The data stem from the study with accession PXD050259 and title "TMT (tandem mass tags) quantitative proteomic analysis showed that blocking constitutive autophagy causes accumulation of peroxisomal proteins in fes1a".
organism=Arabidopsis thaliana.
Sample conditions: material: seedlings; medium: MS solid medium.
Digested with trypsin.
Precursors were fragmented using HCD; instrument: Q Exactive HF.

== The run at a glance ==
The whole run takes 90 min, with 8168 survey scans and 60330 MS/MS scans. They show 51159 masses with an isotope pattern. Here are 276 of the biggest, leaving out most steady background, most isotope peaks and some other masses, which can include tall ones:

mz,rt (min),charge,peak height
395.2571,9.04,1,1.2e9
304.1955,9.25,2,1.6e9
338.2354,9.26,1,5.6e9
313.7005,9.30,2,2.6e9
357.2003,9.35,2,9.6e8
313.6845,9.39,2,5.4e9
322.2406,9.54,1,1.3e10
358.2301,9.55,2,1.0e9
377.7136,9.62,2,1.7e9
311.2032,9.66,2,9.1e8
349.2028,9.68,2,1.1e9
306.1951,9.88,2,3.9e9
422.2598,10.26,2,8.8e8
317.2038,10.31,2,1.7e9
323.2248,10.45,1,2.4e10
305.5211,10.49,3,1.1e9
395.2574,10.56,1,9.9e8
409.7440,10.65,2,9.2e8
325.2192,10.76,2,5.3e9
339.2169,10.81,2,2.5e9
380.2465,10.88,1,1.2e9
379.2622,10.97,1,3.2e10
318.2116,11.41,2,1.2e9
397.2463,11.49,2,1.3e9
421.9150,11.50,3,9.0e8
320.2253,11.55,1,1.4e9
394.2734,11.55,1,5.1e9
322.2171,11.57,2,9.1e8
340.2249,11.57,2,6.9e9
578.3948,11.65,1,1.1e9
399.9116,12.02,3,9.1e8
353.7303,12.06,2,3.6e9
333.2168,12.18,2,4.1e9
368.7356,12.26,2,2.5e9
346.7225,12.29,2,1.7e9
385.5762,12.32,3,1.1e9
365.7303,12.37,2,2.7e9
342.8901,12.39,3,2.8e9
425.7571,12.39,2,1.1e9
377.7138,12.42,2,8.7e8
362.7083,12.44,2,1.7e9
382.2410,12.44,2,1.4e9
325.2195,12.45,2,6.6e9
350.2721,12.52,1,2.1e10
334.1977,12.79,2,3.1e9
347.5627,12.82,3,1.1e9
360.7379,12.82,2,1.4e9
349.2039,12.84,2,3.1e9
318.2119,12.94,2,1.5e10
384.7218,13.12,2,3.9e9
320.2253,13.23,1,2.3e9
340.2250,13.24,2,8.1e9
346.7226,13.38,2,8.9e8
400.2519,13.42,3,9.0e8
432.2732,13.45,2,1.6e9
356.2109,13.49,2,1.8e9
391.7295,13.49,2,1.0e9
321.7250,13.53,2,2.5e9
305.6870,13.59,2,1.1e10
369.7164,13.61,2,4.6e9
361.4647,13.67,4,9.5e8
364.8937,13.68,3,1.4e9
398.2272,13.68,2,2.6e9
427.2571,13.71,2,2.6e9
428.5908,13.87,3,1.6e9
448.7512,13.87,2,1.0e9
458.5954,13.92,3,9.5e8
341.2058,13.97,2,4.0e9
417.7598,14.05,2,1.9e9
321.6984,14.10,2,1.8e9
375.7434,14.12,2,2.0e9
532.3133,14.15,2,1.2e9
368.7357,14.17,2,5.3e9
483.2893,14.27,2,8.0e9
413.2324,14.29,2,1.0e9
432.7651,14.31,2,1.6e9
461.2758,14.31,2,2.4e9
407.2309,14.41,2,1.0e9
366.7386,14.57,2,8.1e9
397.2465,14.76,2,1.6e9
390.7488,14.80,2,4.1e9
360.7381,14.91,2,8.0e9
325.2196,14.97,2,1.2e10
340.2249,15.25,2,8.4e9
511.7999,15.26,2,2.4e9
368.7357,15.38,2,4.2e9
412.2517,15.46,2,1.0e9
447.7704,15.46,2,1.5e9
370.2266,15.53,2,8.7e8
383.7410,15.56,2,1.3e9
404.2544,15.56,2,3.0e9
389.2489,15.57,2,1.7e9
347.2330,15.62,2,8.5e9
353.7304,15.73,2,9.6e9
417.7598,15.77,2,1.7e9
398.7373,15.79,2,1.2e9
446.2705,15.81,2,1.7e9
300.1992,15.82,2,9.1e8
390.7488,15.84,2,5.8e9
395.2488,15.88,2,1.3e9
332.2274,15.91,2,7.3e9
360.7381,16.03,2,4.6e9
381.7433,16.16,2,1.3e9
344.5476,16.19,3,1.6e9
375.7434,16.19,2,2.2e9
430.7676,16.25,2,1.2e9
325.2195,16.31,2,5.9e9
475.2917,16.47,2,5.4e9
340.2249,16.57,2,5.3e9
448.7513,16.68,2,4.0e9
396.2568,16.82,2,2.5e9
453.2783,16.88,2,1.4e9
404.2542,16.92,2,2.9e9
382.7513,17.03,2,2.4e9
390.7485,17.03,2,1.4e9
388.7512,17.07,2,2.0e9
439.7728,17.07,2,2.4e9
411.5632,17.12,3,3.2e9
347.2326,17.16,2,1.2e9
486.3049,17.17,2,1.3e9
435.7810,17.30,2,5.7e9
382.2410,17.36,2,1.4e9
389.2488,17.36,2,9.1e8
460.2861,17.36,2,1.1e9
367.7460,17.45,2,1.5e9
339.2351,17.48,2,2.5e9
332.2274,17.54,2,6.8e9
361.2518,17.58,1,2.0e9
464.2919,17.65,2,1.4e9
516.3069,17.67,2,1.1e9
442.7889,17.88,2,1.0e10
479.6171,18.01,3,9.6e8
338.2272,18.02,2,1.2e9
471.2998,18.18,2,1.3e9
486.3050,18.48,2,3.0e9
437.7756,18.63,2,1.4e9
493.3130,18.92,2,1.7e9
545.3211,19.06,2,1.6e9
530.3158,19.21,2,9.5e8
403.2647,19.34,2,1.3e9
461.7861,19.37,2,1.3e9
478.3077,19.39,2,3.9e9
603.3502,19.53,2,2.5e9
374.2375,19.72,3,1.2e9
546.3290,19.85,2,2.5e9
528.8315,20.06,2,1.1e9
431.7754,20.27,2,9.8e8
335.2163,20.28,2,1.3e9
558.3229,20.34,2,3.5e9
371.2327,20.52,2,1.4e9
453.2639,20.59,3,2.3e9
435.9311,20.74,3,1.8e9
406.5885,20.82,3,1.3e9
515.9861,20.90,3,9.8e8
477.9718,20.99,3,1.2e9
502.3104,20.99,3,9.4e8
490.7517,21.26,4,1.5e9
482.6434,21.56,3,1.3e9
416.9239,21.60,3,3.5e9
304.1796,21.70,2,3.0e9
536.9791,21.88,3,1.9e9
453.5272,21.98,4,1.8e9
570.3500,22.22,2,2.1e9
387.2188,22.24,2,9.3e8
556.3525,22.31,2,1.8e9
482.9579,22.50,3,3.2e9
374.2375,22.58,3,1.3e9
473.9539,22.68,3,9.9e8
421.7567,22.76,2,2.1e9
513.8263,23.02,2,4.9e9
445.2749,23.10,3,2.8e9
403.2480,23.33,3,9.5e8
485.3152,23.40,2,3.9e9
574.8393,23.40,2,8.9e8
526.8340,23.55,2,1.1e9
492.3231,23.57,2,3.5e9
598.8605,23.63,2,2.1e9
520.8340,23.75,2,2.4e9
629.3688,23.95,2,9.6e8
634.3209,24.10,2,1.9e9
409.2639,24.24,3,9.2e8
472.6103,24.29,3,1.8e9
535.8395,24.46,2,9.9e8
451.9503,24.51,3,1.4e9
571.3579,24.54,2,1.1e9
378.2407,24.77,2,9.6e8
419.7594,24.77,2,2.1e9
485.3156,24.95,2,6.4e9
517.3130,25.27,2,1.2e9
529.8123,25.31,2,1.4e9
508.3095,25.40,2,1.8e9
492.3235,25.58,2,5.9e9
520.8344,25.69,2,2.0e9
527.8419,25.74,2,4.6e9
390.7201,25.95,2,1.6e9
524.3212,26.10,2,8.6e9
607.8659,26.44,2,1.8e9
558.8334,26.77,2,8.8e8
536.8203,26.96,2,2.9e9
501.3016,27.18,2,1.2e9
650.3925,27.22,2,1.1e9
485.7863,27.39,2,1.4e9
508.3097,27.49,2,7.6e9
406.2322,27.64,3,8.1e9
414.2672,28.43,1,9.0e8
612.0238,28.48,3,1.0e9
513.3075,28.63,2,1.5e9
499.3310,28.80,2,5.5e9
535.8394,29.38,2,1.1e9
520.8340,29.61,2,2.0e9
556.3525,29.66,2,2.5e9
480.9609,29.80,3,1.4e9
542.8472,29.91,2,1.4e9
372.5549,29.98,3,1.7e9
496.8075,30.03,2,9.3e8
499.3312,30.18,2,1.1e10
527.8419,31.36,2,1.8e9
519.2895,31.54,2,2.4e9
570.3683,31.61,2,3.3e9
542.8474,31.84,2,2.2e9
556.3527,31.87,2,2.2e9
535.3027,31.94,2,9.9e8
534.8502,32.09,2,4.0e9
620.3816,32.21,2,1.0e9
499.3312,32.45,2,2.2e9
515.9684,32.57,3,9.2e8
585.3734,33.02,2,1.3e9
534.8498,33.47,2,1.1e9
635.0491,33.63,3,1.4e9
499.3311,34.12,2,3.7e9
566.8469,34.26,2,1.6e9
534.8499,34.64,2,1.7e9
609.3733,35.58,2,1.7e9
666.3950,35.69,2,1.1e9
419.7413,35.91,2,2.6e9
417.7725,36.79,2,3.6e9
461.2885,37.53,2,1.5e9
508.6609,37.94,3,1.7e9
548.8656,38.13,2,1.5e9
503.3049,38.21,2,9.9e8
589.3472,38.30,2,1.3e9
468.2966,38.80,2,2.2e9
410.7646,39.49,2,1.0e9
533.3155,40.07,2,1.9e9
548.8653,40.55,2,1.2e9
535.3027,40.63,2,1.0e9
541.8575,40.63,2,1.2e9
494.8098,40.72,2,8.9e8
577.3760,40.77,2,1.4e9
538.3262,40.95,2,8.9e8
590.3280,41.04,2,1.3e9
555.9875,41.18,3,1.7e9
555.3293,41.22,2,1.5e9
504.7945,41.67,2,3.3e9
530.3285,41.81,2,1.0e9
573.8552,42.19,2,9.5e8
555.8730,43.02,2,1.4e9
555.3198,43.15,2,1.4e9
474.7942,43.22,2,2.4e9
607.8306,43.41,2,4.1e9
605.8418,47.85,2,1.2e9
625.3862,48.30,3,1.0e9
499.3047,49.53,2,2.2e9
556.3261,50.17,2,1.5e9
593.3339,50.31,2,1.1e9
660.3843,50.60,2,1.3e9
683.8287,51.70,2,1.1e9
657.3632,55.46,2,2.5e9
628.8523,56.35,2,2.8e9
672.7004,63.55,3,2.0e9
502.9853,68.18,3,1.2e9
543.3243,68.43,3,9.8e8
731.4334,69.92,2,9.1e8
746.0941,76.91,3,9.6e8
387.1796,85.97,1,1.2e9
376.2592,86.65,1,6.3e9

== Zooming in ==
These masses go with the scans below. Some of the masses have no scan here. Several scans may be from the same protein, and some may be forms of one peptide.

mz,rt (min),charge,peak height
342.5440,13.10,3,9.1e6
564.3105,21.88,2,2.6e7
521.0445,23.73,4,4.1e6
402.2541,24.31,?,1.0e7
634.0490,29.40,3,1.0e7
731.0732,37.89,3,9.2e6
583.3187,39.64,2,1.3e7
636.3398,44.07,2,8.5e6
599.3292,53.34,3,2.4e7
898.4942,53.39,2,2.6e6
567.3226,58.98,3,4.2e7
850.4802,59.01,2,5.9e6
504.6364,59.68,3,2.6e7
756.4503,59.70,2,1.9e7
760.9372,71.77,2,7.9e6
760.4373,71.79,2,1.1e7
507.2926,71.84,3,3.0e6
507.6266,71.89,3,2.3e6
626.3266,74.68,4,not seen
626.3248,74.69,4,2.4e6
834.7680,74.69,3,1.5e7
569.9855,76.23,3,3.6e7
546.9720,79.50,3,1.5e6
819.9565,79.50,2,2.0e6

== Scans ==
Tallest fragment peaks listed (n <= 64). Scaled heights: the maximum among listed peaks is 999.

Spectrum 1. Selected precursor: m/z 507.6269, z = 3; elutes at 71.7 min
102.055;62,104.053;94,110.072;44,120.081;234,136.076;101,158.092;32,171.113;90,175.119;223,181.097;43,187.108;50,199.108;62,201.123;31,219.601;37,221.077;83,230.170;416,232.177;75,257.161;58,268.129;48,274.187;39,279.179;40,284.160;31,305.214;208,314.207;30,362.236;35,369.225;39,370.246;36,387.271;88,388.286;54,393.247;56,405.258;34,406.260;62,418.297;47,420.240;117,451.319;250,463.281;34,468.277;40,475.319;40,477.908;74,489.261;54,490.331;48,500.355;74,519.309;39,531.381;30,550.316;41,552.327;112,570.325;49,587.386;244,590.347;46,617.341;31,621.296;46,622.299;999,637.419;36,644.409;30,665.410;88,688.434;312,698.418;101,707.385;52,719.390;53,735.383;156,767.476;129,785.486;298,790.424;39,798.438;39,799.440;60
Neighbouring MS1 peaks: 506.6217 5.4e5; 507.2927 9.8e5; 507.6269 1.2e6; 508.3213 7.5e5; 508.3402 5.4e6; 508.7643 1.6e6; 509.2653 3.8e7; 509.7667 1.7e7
Match: (tmtpro)-DSDLPTSLLVR isolated at M+1 (0.99)
Source protein: Serine/arginine-rich SC35-like splicing factor SCL30A (SCL30A, Q9LHP2)
Peak identities:
- 622.299: b3
- 688.434: y6
- 785.486: y7
- 587.386: y5
- 175.119: y1
- 305.214: cleaved tag
- 735.383: b4
- 767.476: y7-18
- 420.240: b1
- 171.113: int PT-28
- 387.271: y3
- 500.355: y4
- 199.108: int PT
- 257.161: y2-17
- 393.247: y7(2+)
- 489.261: b2-18
- 707.385: a4
- 181.097: int PT-18
- 274.187: y2
- 370.246: y3-17
- 158.092: y1-17
- 201.123: int SL
- 314.207: int SLL

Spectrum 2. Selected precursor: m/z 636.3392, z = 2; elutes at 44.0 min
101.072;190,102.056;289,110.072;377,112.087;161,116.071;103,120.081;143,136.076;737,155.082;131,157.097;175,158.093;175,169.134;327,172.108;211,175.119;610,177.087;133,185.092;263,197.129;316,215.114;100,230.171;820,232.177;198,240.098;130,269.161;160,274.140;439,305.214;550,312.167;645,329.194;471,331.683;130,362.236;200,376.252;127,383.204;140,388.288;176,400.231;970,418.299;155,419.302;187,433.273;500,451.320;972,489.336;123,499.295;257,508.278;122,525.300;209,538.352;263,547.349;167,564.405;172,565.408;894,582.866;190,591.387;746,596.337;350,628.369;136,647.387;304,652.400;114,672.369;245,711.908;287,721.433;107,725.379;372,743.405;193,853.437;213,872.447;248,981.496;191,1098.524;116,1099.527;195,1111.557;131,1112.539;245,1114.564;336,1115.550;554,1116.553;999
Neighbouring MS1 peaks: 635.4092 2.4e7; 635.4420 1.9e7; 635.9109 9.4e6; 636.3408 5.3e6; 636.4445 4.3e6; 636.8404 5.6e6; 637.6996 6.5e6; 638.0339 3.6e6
Match: (tmtpro)-GYFAEAPGR (0.99)
Source protein: Arabinogalactan O-methyltransferase 1 (AGM1, Q9C7F9)
Peak identities:
- 400.231: y4
- 136.076: imm Y
- 312.167: y3-17
- 175.119: y1
- 305.214: cleaved tag
- 329.194: y3
- 102.056: imm E
- 872.447: b5
- 672.369: b3
- 525.300: b2
- 362.236: b1
- 743.405: b4
- 158.093: y1-17
- 112.087: imm R-17
- 120.081: imm F
- 383.204: y4-17
- 215.114: y2-17

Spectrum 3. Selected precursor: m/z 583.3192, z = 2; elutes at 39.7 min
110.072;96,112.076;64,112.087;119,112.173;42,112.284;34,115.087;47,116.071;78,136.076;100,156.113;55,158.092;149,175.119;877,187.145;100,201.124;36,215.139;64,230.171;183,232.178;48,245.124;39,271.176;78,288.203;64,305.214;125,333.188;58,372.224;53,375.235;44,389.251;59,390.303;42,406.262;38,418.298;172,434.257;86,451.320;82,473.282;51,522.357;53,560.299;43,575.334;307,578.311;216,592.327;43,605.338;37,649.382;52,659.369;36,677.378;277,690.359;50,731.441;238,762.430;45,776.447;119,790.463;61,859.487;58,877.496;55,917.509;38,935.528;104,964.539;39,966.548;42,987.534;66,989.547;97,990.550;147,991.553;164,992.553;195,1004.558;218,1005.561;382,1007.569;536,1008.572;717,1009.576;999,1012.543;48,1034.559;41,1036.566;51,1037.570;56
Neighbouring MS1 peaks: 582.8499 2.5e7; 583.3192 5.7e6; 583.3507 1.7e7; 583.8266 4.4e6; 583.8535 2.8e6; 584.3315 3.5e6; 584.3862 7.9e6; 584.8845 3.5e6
Match: no reliable match

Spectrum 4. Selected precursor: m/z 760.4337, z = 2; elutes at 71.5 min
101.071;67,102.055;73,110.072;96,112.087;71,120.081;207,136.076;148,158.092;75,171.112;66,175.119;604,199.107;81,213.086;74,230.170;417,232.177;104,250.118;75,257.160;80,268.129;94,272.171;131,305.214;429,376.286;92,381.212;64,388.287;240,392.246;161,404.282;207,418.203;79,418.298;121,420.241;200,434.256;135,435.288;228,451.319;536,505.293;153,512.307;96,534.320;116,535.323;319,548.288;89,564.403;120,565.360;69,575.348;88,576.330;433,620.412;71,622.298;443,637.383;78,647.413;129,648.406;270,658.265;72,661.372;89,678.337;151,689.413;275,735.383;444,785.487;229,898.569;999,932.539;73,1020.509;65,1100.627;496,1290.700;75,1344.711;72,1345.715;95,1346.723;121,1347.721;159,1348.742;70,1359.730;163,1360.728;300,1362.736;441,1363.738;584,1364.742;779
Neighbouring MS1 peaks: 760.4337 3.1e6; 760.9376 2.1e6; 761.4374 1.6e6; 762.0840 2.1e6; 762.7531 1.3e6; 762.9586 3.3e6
Match: (tmtpro)-DSDLPTSLLVR (0.99)
Source protein: Serine/arginine-rich SC35-like splicing factor SCL30A (SCL30A, Q9LHP2)
Peak identities:
- 898.569: y8
- 175.119: y1
- 1100.627: y10
- 735.383: b4
- 622.298: b3
- 305.214: cleaved tag
- 785.487: y7
- 420.241: b1
- 392.246: a1
- 512.307: int PTSLL
- 257.160: y2-17
- 158.092: y1-17
- 112.087: imm R-17
- 1020.509: b7

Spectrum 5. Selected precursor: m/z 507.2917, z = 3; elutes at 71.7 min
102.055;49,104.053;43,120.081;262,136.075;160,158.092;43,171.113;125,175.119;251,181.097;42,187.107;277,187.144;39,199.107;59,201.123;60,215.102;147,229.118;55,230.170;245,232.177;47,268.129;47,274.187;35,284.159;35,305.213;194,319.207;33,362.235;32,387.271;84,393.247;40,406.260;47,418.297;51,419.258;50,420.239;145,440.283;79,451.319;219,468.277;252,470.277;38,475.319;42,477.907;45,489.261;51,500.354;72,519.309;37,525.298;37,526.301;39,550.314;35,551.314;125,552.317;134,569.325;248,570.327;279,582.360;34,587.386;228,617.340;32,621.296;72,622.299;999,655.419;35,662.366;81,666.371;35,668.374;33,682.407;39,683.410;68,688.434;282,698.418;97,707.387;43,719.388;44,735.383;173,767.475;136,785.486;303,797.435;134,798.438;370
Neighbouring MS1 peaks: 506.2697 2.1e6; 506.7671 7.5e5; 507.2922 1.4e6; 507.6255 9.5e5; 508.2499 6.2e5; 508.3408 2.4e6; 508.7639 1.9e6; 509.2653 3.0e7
Same neutral mass as scan 4, at another charge and at about the same time. The peaks in common include scan 4's b1, b3, b4, y1 and y7.
Match: (tmtpro)-DSDLPTSLLVR (0.99)
Source protein: Serine/arginine-rich SC35-like splicing factor SCL30A (SCL30A, Q9LHP2)
Peak identities:
- 622.299: b3
- 785.486: y7
- 688.434: y6
- 175.119: y1
- 587.386: y5
- 305.213: cleaved tag
- 735.383: b4
- 420.239: b1
- 767.475: y7-18
- 387.271: y3
- 500.354: y4
- 489.261: b2-18
- 707.387: a4
- 158.092: y1-17
- 393.247: y7(2+)
- 274.187: y2

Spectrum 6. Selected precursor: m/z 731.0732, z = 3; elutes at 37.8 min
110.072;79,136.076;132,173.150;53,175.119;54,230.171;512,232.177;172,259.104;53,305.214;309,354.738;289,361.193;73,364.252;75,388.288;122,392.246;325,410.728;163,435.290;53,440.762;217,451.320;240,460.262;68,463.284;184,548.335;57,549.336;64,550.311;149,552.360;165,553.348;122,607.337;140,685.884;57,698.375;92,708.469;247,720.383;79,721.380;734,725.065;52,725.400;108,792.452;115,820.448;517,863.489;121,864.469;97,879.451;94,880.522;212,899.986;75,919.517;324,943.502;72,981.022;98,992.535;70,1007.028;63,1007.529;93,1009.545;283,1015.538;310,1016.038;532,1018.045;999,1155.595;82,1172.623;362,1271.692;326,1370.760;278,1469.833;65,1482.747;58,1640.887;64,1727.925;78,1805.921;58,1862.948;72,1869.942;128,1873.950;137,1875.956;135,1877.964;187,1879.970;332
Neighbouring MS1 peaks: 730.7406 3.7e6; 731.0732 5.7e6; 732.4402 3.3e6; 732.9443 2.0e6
Match: (tmtpro)-SASGNVVVYEGDRTK(tmtpro) isolated at M+1 (0.99)
Source protein: Protein disulfide isomerase-like 1-1 (PDIL1-1, Q9XI01) (or a close relative)
Peak identities:
- 721.380: b5
- 820.448: b6
- 1172.623: y7
- 1271.692: y8
- 392.246: b1
- 919.517: b7
- 305.214: cleaved tag
- 354.738: y3(2+)
- 1370.760: y9
- 708.469: y3
- 451.320: y1
- 440.762: y5(2+)
- 880.522: y5
- 463.284: b2
- 550.311: b3
- 607.337: b4
- 136.076: imm Y
- 863.489: y5-17
- 792.452: a6
- 725.400: p-17(3+)+i
- 864.469: y13(2+)
- 1155.595: y7-17
- 1727.925: y13
- 364.252: a1
- 899.986: y14(2+)
- 992.535: y6-17
- 1469.833: y10
- 1640.887: y12
- 1482.747: b12
- 685.884: y9(2+)
- 259.104: int SGN
- 435.290: a2
- 725.065: p-17(3+)

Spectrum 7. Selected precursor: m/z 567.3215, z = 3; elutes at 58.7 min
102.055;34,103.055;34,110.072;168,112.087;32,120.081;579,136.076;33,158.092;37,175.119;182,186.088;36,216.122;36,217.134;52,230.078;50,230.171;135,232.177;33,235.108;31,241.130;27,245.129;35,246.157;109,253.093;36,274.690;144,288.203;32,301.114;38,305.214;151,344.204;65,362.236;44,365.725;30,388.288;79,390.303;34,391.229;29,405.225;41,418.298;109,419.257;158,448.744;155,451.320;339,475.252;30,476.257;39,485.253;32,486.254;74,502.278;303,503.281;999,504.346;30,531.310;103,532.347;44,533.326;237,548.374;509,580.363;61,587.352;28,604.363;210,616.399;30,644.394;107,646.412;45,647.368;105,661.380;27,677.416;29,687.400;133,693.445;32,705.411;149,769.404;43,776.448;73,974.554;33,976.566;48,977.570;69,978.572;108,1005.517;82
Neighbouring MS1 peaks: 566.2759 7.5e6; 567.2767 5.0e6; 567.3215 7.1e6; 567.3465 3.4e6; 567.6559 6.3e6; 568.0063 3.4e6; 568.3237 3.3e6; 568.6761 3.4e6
Match: (tmtpro)-LDATANDFPK(tmtpro) (0.99)
Source protein: Protein disulfide isomerase-like 1-1 (PDIL1-1, Q9XI01)
Peak identities:
- 120.081: imm F
- 548.374: y2
- 451.320: y1
- 533.326: b2
- 604.363: b3
- 305.214: cleaved tag
- 705.411: b4
- 274.690: y2(2+)
- 687.400: b4-18
- 418.298: b1
- 1005.517: b7
- 776.448: b5
- 301.114: int AND
- 390.303: a1
- 677.416: a4

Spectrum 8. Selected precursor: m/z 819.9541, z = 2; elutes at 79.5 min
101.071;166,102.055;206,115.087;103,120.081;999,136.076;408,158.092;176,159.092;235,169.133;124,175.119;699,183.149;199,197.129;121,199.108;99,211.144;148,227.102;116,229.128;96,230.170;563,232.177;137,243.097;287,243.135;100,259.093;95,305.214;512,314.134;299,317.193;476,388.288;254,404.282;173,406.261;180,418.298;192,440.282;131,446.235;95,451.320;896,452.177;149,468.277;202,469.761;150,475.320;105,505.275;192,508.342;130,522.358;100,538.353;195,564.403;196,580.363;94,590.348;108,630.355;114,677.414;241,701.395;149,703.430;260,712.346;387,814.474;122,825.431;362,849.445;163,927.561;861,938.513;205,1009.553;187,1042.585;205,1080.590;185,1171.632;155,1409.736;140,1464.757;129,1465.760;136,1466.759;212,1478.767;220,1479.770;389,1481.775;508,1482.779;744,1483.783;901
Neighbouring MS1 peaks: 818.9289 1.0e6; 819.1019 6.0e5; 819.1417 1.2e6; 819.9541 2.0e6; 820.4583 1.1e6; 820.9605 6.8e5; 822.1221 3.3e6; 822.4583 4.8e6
Match: (tmtpro)-YEDLLAAIEAAR (0.99)
Source protein: Thioredoxin F2, chloroplastic (At5g16400, Q9XFH9)
Peak identities:
- 927.561: y9
- 175.119: y1
- 305.214: cleaved tag
- 317.193: y3
- 136.076: imm Y
- 712.346: b3
- 825.431: b4
- 102.055: imm E
- 938.513: b5
- 1042.585: y10
- 468.277: b1
- 1009.553: b6
- 1080.590: b7
- 158.092: y1-17
- 1171.632: y11
- 701.395: y7
- 440.282: a1
- 814.474: y8
- 630.355: y6
- 229.128: y2-17
- 446.235: y4

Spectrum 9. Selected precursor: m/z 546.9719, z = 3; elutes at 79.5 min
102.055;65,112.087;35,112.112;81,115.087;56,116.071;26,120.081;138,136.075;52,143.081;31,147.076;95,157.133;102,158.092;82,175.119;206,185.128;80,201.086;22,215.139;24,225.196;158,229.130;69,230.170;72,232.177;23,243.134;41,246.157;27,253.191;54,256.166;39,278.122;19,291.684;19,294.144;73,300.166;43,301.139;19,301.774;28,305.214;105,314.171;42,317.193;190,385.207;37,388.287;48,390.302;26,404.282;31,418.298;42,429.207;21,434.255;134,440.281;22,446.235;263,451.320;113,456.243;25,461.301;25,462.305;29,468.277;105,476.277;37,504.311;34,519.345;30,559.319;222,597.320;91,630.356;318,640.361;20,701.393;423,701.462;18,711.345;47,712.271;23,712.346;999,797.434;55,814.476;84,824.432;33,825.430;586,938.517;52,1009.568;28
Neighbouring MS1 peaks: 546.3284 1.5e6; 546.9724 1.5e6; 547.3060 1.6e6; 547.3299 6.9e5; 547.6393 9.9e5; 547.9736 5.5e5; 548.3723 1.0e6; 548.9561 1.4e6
The same neutral mass as scan 8, in a different charge state and at about the same time. Shared peaks include scan 8's b4, b5, y1, y3, y4, y6, y7 and y8.
Match: (tmtpro)-YEDLLAAIEAAR (0.99)
Source protein: Thioredoxin F2, chloroplastic (At5g16400, Q9XFH9)
Peak identities:
- 712.346: b3
- 825.430: b4
- 701.393: y7
- 630.356: y6
- 446.235: y4
- 559.319: y5
- 175.119: y1
- 317.193: y3
- 305.214: cleaved tag
- 468.277: b1
- 157.133: int LA-28
- 597.320: b2
- 814.476: y8
- 158.092: y1-17
- 185.128: int LA
- 229.130: y2-17
- 102.055: imm E
- 115.087: int AA-28
- 797.434: a4
- 938.517: b5
- 136.075: imm Y
- 300.166: y3-17
- 314.171: int AIE
- 243.134: int IE
- 256.166: int LAA
- 385.207: int AAIE
- 112.087: imm R-17
- 143.081: int AA
- 246.157: y2
- 215.139: int IE-28
- 201.086: int EA
- 440.281: a1
- 429.207: y4-17

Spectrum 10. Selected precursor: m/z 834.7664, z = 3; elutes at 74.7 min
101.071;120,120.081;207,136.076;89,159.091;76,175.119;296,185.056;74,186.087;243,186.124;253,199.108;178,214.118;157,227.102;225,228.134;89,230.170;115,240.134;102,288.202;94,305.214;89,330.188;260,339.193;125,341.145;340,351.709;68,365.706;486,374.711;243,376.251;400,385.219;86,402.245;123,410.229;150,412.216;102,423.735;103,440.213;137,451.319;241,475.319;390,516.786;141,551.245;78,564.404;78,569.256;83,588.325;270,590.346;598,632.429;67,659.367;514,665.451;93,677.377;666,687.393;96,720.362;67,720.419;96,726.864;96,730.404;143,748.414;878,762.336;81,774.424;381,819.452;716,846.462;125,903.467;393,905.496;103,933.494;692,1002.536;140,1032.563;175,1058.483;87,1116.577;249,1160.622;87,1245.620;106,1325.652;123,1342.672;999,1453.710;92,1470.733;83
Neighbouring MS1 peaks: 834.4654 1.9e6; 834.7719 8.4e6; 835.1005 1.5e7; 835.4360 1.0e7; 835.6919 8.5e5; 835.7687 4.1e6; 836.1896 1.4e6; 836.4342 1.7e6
Match: (tmtpro)-AVDSAANVQPENVESVWNLR (0.99)
Source protein: Sulfite oxidase (SOX, Q9S850)
Peak identities:
- 1342.672: y11
- 748.414: b5
- 819.452: b6
- 933.494: b7
- 677.377: b4
- 590.346: b3
- 659.367: b4-18
- 376.251: b1
- 903.467: y7
- 475.319: b2
- 774.424: y6
- 341.145: int PEN
- 175.119: y1
- 588.325: y4
- 186.124: int NV-28
- 1116.577: y9
- 186.087: int AN
- 227.102: int PE
- 199.108: int PE-28
- 1032.563: b8
- 214.118: int NV
- 730.404: b5-18
- 1002.536: y8
- 440.213: int PENV
- 402.245: y3
- 1325.652: y11-17
- 101.071: imm Q
- 1245.620: y10
- 905.496: a7
- 720.419: a5
- 726.864: y12-18(2+)
- 687.393: y5
- 288.202: y2
- 1453.710: y12-17
- 305.214: cleaved tag
- 228.134: int VQ
- 1160.622: b9
- 385.219: y3-17
- 569.256: int PENVE
- 1470.733: y12
- 159.091: imm W

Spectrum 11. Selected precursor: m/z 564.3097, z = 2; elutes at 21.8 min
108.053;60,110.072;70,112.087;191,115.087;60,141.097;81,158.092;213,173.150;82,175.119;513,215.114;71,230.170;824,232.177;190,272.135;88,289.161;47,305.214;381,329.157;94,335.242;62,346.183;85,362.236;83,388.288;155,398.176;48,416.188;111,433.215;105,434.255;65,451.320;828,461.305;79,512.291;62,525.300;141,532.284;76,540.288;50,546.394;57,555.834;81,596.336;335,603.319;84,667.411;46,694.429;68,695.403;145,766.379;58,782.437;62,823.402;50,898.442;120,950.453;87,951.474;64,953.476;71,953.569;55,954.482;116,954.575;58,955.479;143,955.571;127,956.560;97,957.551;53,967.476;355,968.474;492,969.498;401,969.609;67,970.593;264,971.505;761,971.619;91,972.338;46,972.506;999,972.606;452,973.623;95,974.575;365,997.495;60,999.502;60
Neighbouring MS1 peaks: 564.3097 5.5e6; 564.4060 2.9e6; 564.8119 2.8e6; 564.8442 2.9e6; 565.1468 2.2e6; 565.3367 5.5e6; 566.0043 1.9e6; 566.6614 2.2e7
Match: (tmtpro)-GYAVSGGGR (0.99)
Source protein: Sulfite oxidase (SOX, Q9S850)
Peak identities:
- 175.119: y1
- 305.214: cleaved tag
- 596.336: b3
- 158.092: y1-17
- 112.087: imm R-17
- 695.403: b4
- 525.300: b2
- 416.188: y5-17
- 433.215: y5
- 329.157: y4-17
- 272.135: y3-17
- 346.183: y4
- 603.319: y7
- 362.236: b1
- 532.284: y6
- 215.114: y2-17
- 782.437: b5
- 766.379: y8
- 289.161: y3
- 667.411: a4

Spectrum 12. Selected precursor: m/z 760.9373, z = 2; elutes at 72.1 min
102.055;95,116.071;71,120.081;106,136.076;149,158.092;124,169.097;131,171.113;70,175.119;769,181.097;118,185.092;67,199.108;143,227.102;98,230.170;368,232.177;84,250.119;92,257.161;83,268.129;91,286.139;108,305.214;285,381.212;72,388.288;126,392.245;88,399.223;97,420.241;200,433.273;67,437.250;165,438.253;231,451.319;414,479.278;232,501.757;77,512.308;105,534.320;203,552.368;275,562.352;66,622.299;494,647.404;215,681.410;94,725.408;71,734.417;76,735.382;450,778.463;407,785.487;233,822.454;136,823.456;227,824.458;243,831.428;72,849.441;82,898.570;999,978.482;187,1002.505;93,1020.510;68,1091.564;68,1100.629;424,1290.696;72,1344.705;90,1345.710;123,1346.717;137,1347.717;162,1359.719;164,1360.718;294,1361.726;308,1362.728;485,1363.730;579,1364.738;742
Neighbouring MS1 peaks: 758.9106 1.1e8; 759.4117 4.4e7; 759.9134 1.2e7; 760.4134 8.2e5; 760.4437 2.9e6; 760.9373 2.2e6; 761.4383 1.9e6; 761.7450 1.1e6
Match: (tmtpro)-DSDLPTSLLVR isolated at M+1 (0.99)
Source protein: Serine/arginine-rich SC35-like splicing factor SCL30A (SCL30A, Q9LHP2)
Peak identities:
- 898.570: y8
- 175.119: y1
- 622.299: b3
- 735.382: b4
- 1100.629: y10
- 305.214: cleaved tag
- 785.487: y7
- 479.278: a2
- 420.241: b1
- 158.092: y1-17
- 286.139: int PTS
- 512.308: int PTSLL
- 399.223: int LPTS
- 1002.505: b7-18
- 268.129: int PTS-18
- 392.245: a1
- 257.161: y2-17
- 1020.510: b7

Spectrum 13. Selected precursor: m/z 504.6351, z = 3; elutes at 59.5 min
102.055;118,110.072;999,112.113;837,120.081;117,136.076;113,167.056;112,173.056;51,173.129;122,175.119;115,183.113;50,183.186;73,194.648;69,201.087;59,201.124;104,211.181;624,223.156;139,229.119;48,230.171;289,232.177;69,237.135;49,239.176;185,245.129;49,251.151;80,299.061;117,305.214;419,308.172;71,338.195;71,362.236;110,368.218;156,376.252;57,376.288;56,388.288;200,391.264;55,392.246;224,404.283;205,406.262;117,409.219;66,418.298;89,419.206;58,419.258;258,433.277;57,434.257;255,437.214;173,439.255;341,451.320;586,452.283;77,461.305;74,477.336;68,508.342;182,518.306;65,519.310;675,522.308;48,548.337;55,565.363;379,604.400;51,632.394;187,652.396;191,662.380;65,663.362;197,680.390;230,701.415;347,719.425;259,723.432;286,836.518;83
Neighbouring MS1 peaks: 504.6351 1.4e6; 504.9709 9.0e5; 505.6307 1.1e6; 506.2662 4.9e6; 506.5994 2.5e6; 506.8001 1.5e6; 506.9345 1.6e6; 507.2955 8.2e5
Match: (tmtpro)-VDISLDGGK(tmtpro) (0.99)
Source protein: Sulfite oxidase (SOX, Q9S850)
Peak identities:
- 519.310: b2
- 451.320: y1
- 305.214: cleaved tag
- 565.363: y3
- 701.415: b4-18
- 719.425: b4
- 680.390: y4
- 404.283: b1
- 663.362: y4-17
- 632.394: b3
- 508.342: y2
- 662.380: y4-18
- 376.288: a1
- 548.337: y3-17
- 604.400: a3

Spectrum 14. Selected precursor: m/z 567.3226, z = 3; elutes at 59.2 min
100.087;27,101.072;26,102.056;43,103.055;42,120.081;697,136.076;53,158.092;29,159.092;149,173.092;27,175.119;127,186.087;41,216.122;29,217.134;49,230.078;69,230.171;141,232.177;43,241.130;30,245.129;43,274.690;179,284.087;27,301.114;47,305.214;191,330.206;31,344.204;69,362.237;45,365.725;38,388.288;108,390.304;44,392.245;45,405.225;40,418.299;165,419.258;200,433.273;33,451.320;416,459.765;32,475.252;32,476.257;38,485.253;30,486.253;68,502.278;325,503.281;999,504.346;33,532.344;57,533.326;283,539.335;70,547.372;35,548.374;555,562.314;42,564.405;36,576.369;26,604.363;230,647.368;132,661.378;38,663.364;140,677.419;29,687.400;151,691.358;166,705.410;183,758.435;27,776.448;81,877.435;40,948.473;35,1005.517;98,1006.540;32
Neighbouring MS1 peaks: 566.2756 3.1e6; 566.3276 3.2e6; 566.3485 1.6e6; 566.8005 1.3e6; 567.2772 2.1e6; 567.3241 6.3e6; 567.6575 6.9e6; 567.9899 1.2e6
The same precursor as scan 7. The peaks in common include scan 7's b2, b3, b4, b5, b7, y1, y2 and y2(2+).
Match: (tmtpro)-LDATANDFPK(tmtpro) (0.99)
Source protein: Protein disulfide isomerase-like 1-1 (PDIL1-1, Q9XI01)
Peak identities:
- 120.081: imm F
- 548.374: y2
- 451.320: y1
- 533.326: b2
- 604.363: b3
- 305.214: cleaved tag
- 705.410: b4
- 274.690: y2(2+)
- 418.299: b1
- 687.400: b4-18
- 1005.517: b7
- 776.448: b5
- 230.078: int ND
- 217.134: int FP-28
- 301.114: int AND
- 390.304: a1
- 245.129: int FP
- 186.087: int AN
- 158.092: int AN-28
- 677.419: a4
- 173.092: int AT
- 758.435: b5-18
- 576.369: a3

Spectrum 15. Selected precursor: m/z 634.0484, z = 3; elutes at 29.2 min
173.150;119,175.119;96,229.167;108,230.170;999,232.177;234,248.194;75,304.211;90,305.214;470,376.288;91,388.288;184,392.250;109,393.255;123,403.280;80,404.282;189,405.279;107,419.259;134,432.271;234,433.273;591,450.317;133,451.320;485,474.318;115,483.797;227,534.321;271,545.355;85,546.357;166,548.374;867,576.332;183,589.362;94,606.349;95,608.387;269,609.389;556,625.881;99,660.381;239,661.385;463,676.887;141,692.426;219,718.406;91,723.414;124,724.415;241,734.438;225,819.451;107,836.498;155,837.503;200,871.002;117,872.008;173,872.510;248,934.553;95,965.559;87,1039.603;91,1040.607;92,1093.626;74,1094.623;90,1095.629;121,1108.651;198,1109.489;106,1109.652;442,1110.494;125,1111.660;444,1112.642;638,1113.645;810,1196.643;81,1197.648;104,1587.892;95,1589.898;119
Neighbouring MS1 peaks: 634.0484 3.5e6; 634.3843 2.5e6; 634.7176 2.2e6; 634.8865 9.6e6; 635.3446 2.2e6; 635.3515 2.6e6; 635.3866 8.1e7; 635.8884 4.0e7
Match: (tmtpro)-NK(tmtpro)DTVGEPK(tmtpro) (0.99)
Source protein: Protein disulfide isomerase-like 1-1 (PDIL1-1, Q9XI01)
Peak identities:
- 548.374: y2
- 451.320: y1
- 305.214: cleaved tag
- 534.321: b4(2+)
- 483.797: b3(2+)
- 734.438: y4
- 676.887: b7(2+)
- 419.259: b1
- 934.553: y6

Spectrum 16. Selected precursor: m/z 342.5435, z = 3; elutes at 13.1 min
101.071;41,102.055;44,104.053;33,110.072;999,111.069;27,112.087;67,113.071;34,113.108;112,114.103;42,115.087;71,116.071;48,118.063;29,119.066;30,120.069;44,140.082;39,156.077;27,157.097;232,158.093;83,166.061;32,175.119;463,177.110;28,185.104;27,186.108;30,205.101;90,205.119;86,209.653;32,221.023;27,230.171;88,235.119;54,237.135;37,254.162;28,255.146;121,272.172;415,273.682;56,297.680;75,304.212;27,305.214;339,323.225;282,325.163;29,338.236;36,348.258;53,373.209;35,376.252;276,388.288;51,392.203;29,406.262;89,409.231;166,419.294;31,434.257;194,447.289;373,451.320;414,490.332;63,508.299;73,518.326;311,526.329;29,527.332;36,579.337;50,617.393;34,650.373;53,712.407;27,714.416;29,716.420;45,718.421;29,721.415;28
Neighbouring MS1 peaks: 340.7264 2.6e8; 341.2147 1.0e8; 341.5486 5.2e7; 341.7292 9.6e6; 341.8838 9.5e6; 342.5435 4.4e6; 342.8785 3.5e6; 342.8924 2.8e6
Match: (tmtpro)-AAAVHPR (0.99)
Source protein: GPI inositol-deacylase (AN1_LOCUS14229, A0A654FBE3)
Peak identities:
- 110.072: imm H
- 175.119: y1
- 272.172: y2
- 447.289: b2
- 305.214: cleaved tag
- 518.326: b3
- 376.252: b1
- 409.231: y3
- 255.146: y2-17
- 205.119: y3(2+)
- 158.093: y1-17
- 508.299: y4
- 112.087: imm R-17
- 490.332: a3
- 235.119: int HP
- 650.373: y6
- 348.258: a1
- 579.337: y5
- 237.135: int VH
- 617.393: b4
- 419.294: a2
- 392.203: y3-17
- 254.162: y2-18

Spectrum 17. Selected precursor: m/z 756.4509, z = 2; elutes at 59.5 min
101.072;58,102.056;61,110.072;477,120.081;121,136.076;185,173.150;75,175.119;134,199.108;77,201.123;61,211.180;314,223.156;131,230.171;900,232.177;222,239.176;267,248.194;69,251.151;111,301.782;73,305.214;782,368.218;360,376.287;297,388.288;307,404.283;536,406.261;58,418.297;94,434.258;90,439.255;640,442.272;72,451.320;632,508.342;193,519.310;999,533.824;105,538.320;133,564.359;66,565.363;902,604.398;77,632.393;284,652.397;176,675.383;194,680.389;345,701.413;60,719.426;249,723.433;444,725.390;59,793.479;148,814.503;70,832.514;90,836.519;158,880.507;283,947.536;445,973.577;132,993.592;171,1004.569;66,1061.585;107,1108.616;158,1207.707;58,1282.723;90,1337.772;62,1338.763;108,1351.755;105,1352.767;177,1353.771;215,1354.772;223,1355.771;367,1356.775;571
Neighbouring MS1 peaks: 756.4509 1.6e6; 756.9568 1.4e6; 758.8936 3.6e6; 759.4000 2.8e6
The same neutral mass as scan 13, in a different charge state and at about the same time. Shared peaks include scan 13's b1, b2, b3, b4, y1, y2, y3 and y4.
Match: (tmtpro)-VDISLDGGK(tmtpro) (0.99)
Source protein: Sulfite oxidase (SOX, Q9S850)
Peak identities:
- 519.310: b2
- 565.363: y3
- 305.214: cleaved tag
- 451.320: y1
- 404.283: b1
- 947.536: b6
- 680.389: y4
- 376.287: a1
- 632.393: b3
- 880.507: y6
- 719.426: b4
- 508.342: y2
- 993.592: y7
- 1108.616: y8
- 793.479: y5
- 1061.585: b8
- 832.514: b5
- 604.398: a3
- 814.503: b5-18
- 1004.569: b7
- 701.413: b4-18

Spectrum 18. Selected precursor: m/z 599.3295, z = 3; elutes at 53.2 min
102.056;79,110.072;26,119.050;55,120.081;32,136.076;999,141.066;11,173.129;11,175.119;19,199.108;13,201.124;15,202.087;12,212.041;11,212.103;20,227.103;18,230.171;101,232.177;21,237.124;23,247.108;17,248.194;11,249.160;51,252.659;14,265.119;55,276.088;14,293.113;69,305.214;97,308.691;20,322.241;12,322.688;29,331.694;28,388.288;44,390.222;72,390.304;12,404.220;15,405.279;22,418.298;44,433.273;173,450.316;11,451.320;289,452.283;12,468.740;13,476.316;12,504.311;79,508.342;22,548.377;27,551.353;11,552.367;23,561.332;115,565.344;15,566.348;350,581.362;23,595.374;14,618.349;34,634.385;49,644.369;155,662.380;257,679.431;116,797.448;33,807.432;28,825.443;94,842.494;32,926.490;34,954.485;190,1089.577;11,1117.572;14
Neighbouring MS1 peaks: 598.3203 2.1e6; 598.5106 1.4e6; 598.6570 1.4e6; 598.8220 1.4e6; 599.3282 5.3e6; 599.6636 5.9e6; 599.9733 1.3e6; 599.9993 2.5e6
Match: (tmtpro)-QAGTYEYLDK(tmtpro) (0.99)
Source protein: Glutamate-1-semialdehyde 2,1-aminomutase 1, chloroplastic (GSA1, P42799)
Peak identities:
- 136.076: imm Y
- 566.348: y2
- 451.320: y1
- 662.380: b4
- 954.485: b6
- 433.273: b1
- 644.369: b4-18
- 679.431: y3
- 561.332: b3
- 305.214: cleaved tag
- 825.443: b5
- 504.311: b2
- 102.056: imm E
- 293.113: int YE
- 265.119: int TY
- 634.385: a4
- 926.490: a6
- 797.448: a5
- 842.494: y4
- 807.432: b5-18
- 237.124: int TY-28
- 405.279: a1
- 247.108: int TY-18
- 1117.572: y6-17
- 476.316: a2

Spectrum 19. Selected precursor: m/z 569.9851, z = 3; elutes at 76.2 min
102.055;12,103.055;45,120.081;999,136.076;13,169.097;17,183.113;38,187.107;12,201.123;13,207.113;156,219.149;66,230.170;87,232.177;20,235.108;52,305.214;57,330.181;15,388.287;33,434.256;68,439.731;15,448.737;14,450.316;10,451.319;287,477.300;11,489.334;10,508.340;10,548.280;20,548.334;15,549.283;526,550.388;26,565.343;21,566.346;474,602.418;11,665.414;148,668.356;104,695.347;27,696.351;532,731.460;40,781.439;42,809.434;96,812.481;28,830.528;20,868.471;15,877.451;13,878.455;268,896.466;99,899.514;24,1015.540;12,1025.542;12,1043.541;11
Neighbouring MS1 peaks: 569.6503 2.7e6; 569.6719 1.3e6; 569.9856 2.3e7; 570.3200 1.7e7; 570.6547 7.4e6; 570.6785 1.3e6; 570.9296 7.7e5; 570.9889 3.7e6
Match: (tmtpro)-EDFISFVDK(tmtpro) (0.99)
Source protein: Protein disulfide isomerase-like 1-1 (PDIL1-1, Q9XI01)
Peak identities:
- 120.081: imm F
- 696.351: b3
- 549.283: b2
- 566.346: y2
- 451.319: y1
- 878.455: b5-18
- 207.113: int SF-28
- 665.414: y3
- 668.356: a3
- 896.466: b5
- 809.434: b4
- 434.256: b1
- 305.214: cleaved tag
- 235.108: int SF
- 781.439: a4
- 183.113: int IS-18
- 812.481: y4
- 899.514: y5
- 548.334: y2-18
- 868.471: a5
- 201.123: int IS
- 102.055: imm E
- 1015.540: a6
- 1043.541: b6

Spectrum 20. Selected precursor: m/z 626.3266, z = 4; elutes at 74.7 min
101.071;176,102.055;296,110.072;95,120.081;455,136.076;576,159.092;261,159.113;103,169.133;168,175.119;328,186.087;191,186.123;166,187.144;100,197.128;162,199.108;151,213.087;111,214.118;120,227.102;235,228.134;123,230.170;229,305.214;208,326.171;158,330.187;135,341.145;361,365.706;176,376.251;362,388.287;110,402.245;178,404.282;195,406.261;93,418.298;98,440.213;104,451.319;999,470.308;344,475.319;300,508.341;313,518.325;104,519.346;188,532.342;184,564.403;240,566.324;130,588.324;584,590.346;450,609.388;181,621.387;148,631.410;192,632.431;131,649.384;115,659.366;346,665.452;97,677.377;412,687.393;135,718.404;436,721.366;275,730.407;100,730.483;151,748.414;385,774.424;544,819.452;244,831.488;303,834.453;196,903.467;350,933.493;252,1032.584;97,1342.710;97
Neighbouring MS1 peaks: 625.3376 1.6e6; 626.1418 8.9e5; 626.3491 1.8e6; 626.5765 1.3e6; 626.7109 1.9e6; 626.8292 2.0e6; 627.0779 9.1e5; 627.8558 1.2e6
The same neutral mass as scan 10, in a different charge state and at about the same time. The peaks in common include that scan's b6, b7, y1, y3, y4, y5, y6 and y7.
Match: (tmtpro)-AVDSAANVQPENVESVWNLR (0.99)
Source protein: Sulfite oxidase (SOX, Q9S850)
Peak identities:
- 588.324: y4
- 774.424: y6
- 590.346: b3
- 677.377: b4
- 748.414: b5
- 376.251: b1
- 341.145: int PEN
- 903.467: y7
- 659.366: b4-18
- 175.119: y1
- 475.319: b2
- 102.055: imm E
- 159.092: imm W
- 933.493: b7
- 819.452: b6
- 305.214: cleaved tag
- 402.245: y3
- 101.071: imm Q
- 687.393: y5
- 649.384: a4
- 440.213: int PENV
- 730.407: b5-18
Probable co-eluting peptide: (tmtpro)-GVAADLPVELTGK(tmtpro) (3+, m/z 626.71): y1 451.319, y2 508.341, b3 532.342, y3 609.388, b5 718.404, b6 831.488

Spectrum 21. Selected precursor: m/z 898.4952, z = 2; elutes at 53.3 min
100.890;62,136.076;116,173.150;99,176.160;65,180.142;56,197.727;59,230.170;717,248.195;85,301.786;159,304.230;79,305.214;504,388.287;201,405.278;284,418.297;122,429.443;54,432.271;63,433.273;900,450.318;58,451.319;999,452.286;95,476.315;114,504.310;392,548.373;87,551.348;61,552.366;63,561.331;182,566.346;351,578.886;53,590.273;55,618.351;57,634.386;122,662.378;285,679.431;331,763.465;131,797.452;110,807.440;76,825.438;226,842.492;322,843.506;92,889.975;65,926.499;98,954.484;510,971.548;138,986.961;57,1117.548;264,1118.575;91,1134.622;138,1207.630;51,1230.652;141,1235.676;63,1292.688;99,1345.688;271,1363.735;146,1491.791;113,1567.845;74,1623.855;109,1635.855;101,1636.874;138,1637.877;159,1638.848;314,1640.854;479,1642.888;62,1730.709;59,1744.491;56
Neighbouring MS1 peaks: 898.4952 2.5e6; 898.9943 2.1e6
The same neutral mass as scan 18, in a different charge state and at about the same time. Shared peaks include scan 18's b3, b4, b5, b6, y1, y2, y3 and y4.
Match: (tmtpro)-QAGTYEYLDK(tmtpro) (0.99)
Source protein: Glutamate-1-semialdehyde 2,1-aminomutase 1, chloroplastic (GSA1, P42799)
Peak identities:
- 451.319: y1
- 433.273: b1
- 954.484: b6
- 305.214: cleaved tag
- 504.310: b2
- 566.346: y2
- 679.431: y3
- 842.492: y4
- 662.378: b4
- 405.278: a1
- 1345.688: y9-18
- 1117.548: b7
- 825.438: b5
- 561.331: b3
- 634.386: a4
- 136.076: imm Y
- 476.315: a2
- 797.452: a5
- 889.975: p-17(2+)

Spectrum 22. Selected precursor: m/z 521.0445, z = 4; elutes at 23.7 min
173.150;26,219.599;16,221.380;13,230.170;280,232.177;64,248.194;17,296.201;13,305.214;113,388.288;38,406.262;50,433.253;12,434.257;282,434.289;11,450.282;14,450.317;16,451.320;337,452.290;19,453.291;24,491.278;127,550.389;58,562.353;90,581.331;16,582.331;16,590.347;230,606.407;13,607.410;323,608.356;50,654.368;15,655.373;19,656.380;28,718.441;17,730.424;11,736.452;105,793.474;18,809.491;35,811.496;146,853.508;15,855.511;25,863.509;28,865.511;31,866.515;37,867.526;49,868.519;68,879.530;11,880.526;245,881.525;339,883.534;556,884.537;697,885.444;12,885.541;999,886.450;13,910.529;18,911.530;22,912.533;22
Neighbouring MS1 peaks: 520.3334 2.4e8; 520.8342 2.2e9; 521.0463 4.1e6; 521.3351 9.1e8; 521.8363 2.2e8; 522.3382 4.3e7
Match: none found

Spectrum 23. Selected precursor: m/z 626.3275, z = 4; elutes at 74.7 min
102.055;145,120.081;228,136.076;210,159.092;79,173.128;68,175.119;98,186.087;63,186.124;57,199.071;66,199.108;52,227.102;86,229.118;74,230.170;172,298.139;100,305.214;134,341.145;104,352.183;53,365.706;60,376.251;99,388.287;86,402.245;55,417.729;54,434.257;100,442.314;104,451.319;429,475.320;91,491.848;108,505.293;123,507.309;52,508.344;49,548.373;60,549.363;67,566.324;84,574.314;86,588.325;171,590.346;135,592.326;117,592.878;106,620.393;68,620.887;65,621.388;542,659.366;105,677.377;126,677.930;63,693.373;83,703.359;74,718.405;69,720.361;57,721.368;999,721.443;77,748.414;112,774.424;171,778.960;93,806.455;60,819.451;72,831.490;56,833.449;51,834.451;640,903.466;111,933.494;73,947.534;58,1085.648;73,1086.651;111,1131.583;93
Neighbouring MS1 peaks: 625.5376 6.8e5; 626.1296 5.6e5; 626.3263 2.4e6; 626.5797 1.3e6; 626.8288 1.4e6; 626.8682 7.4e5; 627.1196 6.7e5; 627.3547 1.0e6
The same neutral mass as scan 10, at another charge and at about the same time. The peaks in common include that scan's b5, b6, b7, y1, y3, y4, y6 and y7.
Match: (tmtpro)-AVDSAANVQPENVESVWNLR (0.99)
Source protein: Sulfite oxidase (SOX, Q9S850)
Peak identities:
- 774.424: y6
- 588.325: y4
- 102.055: imm E
- 590.346: b3
- 305.214: cleaved tag
- 677.377: b4
- 748.414: b5
- 903.466: y7
- 659.366: b4-18
- 376.251: b1
- 175.119: y1
- 475.320: b2
- 159.092: imm W
- 933.494: b7
- 819.451: b6
- 402.245: y3
Probable co-eluting peptide: (tmtpro)-EASELIDSIGSDVK(tmtpro)K(tmtpro) (4+, m/z 626.62): y1 451.319, b2 505.293, b3 592.326, b4 721.368, b5 834.451, b6 947.534

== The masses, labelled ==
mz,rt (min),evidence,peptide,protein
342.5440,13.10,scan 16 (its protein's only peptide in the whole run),(tmtpro)-AAAVHPR,GPI inositol-deacylase (A0A654FBE3) (rests on one peptide)
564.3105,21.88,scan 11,(tmtpro)-GYAVSGGGR,SOX
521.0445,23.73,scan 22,not assigned,-
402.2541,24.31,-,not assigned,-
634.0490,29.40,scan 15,(tmtpro)-NK(tmtpro)DTVGEPK(tmtpro),PDIL1-1
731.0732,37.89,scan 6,(tmtpro)-SASGNVVVYEGDRTK(tmtpro) isolated at M+1,PDIL1-1 (or a close relative)
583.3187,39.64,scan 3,not assigned,-
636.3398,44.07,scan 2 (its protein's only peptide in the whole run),(tmtpro)-GYFAEAPGR,AGM1 (rests on one peptide)
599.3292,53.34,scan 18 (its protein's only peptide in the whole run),(tmtpro)-QAGTYEYLDK(tmtpro),GSA1 (rests on one peptide)
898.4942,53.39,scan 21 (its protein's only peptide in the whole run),(tmtpro)-QAGTYEYLDK(tmtpro),GSA1 (rests on one peptide)
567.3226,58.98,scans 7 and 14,(tmtpro)-LDATANDFPK(tmtpro),PDIL1-1
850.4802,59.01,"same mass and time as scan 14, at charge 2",(tmtpro)-LDATANDFPK(tmtpro),PDIL1-1
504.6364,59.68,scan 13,(tmtpro)-VDISLDGGK(tmtpro),SOX
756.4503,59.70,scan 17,(tmtpro)-VDISLDGGK(tmtpro),SOX
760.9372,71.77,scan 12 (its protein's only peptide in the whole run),(tmtpro)-DSDLPTSLLVR isolated at M+1,SCL30A (rests on one peptide)
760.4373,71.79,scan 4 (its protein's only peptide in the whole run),(tmtpro)-DSDLPTSLLVR,SCL30A (rests on one peptide)
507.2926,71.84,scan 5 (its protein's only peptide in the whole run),(tmtpro)-DSDLPTSLLVR,SCL30A (rests on one peptide)
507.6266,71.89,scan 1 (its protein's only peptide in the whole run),(tmtpro)-DSDLPTSLLVR isolated at M+1,SCL30A (rests on one peptide)
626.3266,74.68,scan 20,(tmtpro)-AVDSAANVQPENVESVWNLR,SOX
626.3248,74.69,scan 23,(tmtpro)-AVDSAANVQPENVESVWNLR,SOX
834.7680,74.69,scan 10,(tmtpro)-AVDSAANVQPENVESVWNLR,SOX
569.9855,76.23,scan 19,(tmtpro)-EDFISFVDK(tmtpro),PDIL1-1
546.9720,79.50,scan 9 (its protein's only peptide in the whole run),(tmtpro)-YEDLLAAIEAAR,At5g16400 (rests on one peptide)
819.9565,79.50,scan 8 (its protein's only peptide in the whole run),(tmtpro)-YEDLLAAIEAAR,At5g16400 (rests on one peptide)

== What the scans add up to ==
- Scans 6, 7, 14, 15 and 19: 4 peptides of Protein disulfide isomerase-like 1-1 (PDIL1-1, Q9XI01). These scans cover residues 432-441 and 456-488 of its 501 residues. 1 of the peptides could also come from a close relative.
- Scans 10, 11, 13, 17, 20 and 23: 3 peptides of Sulfite oxidase (SOX, Q9S850). These scans cover residues 288-296, 301-309 and 355-374 of its 393 residues.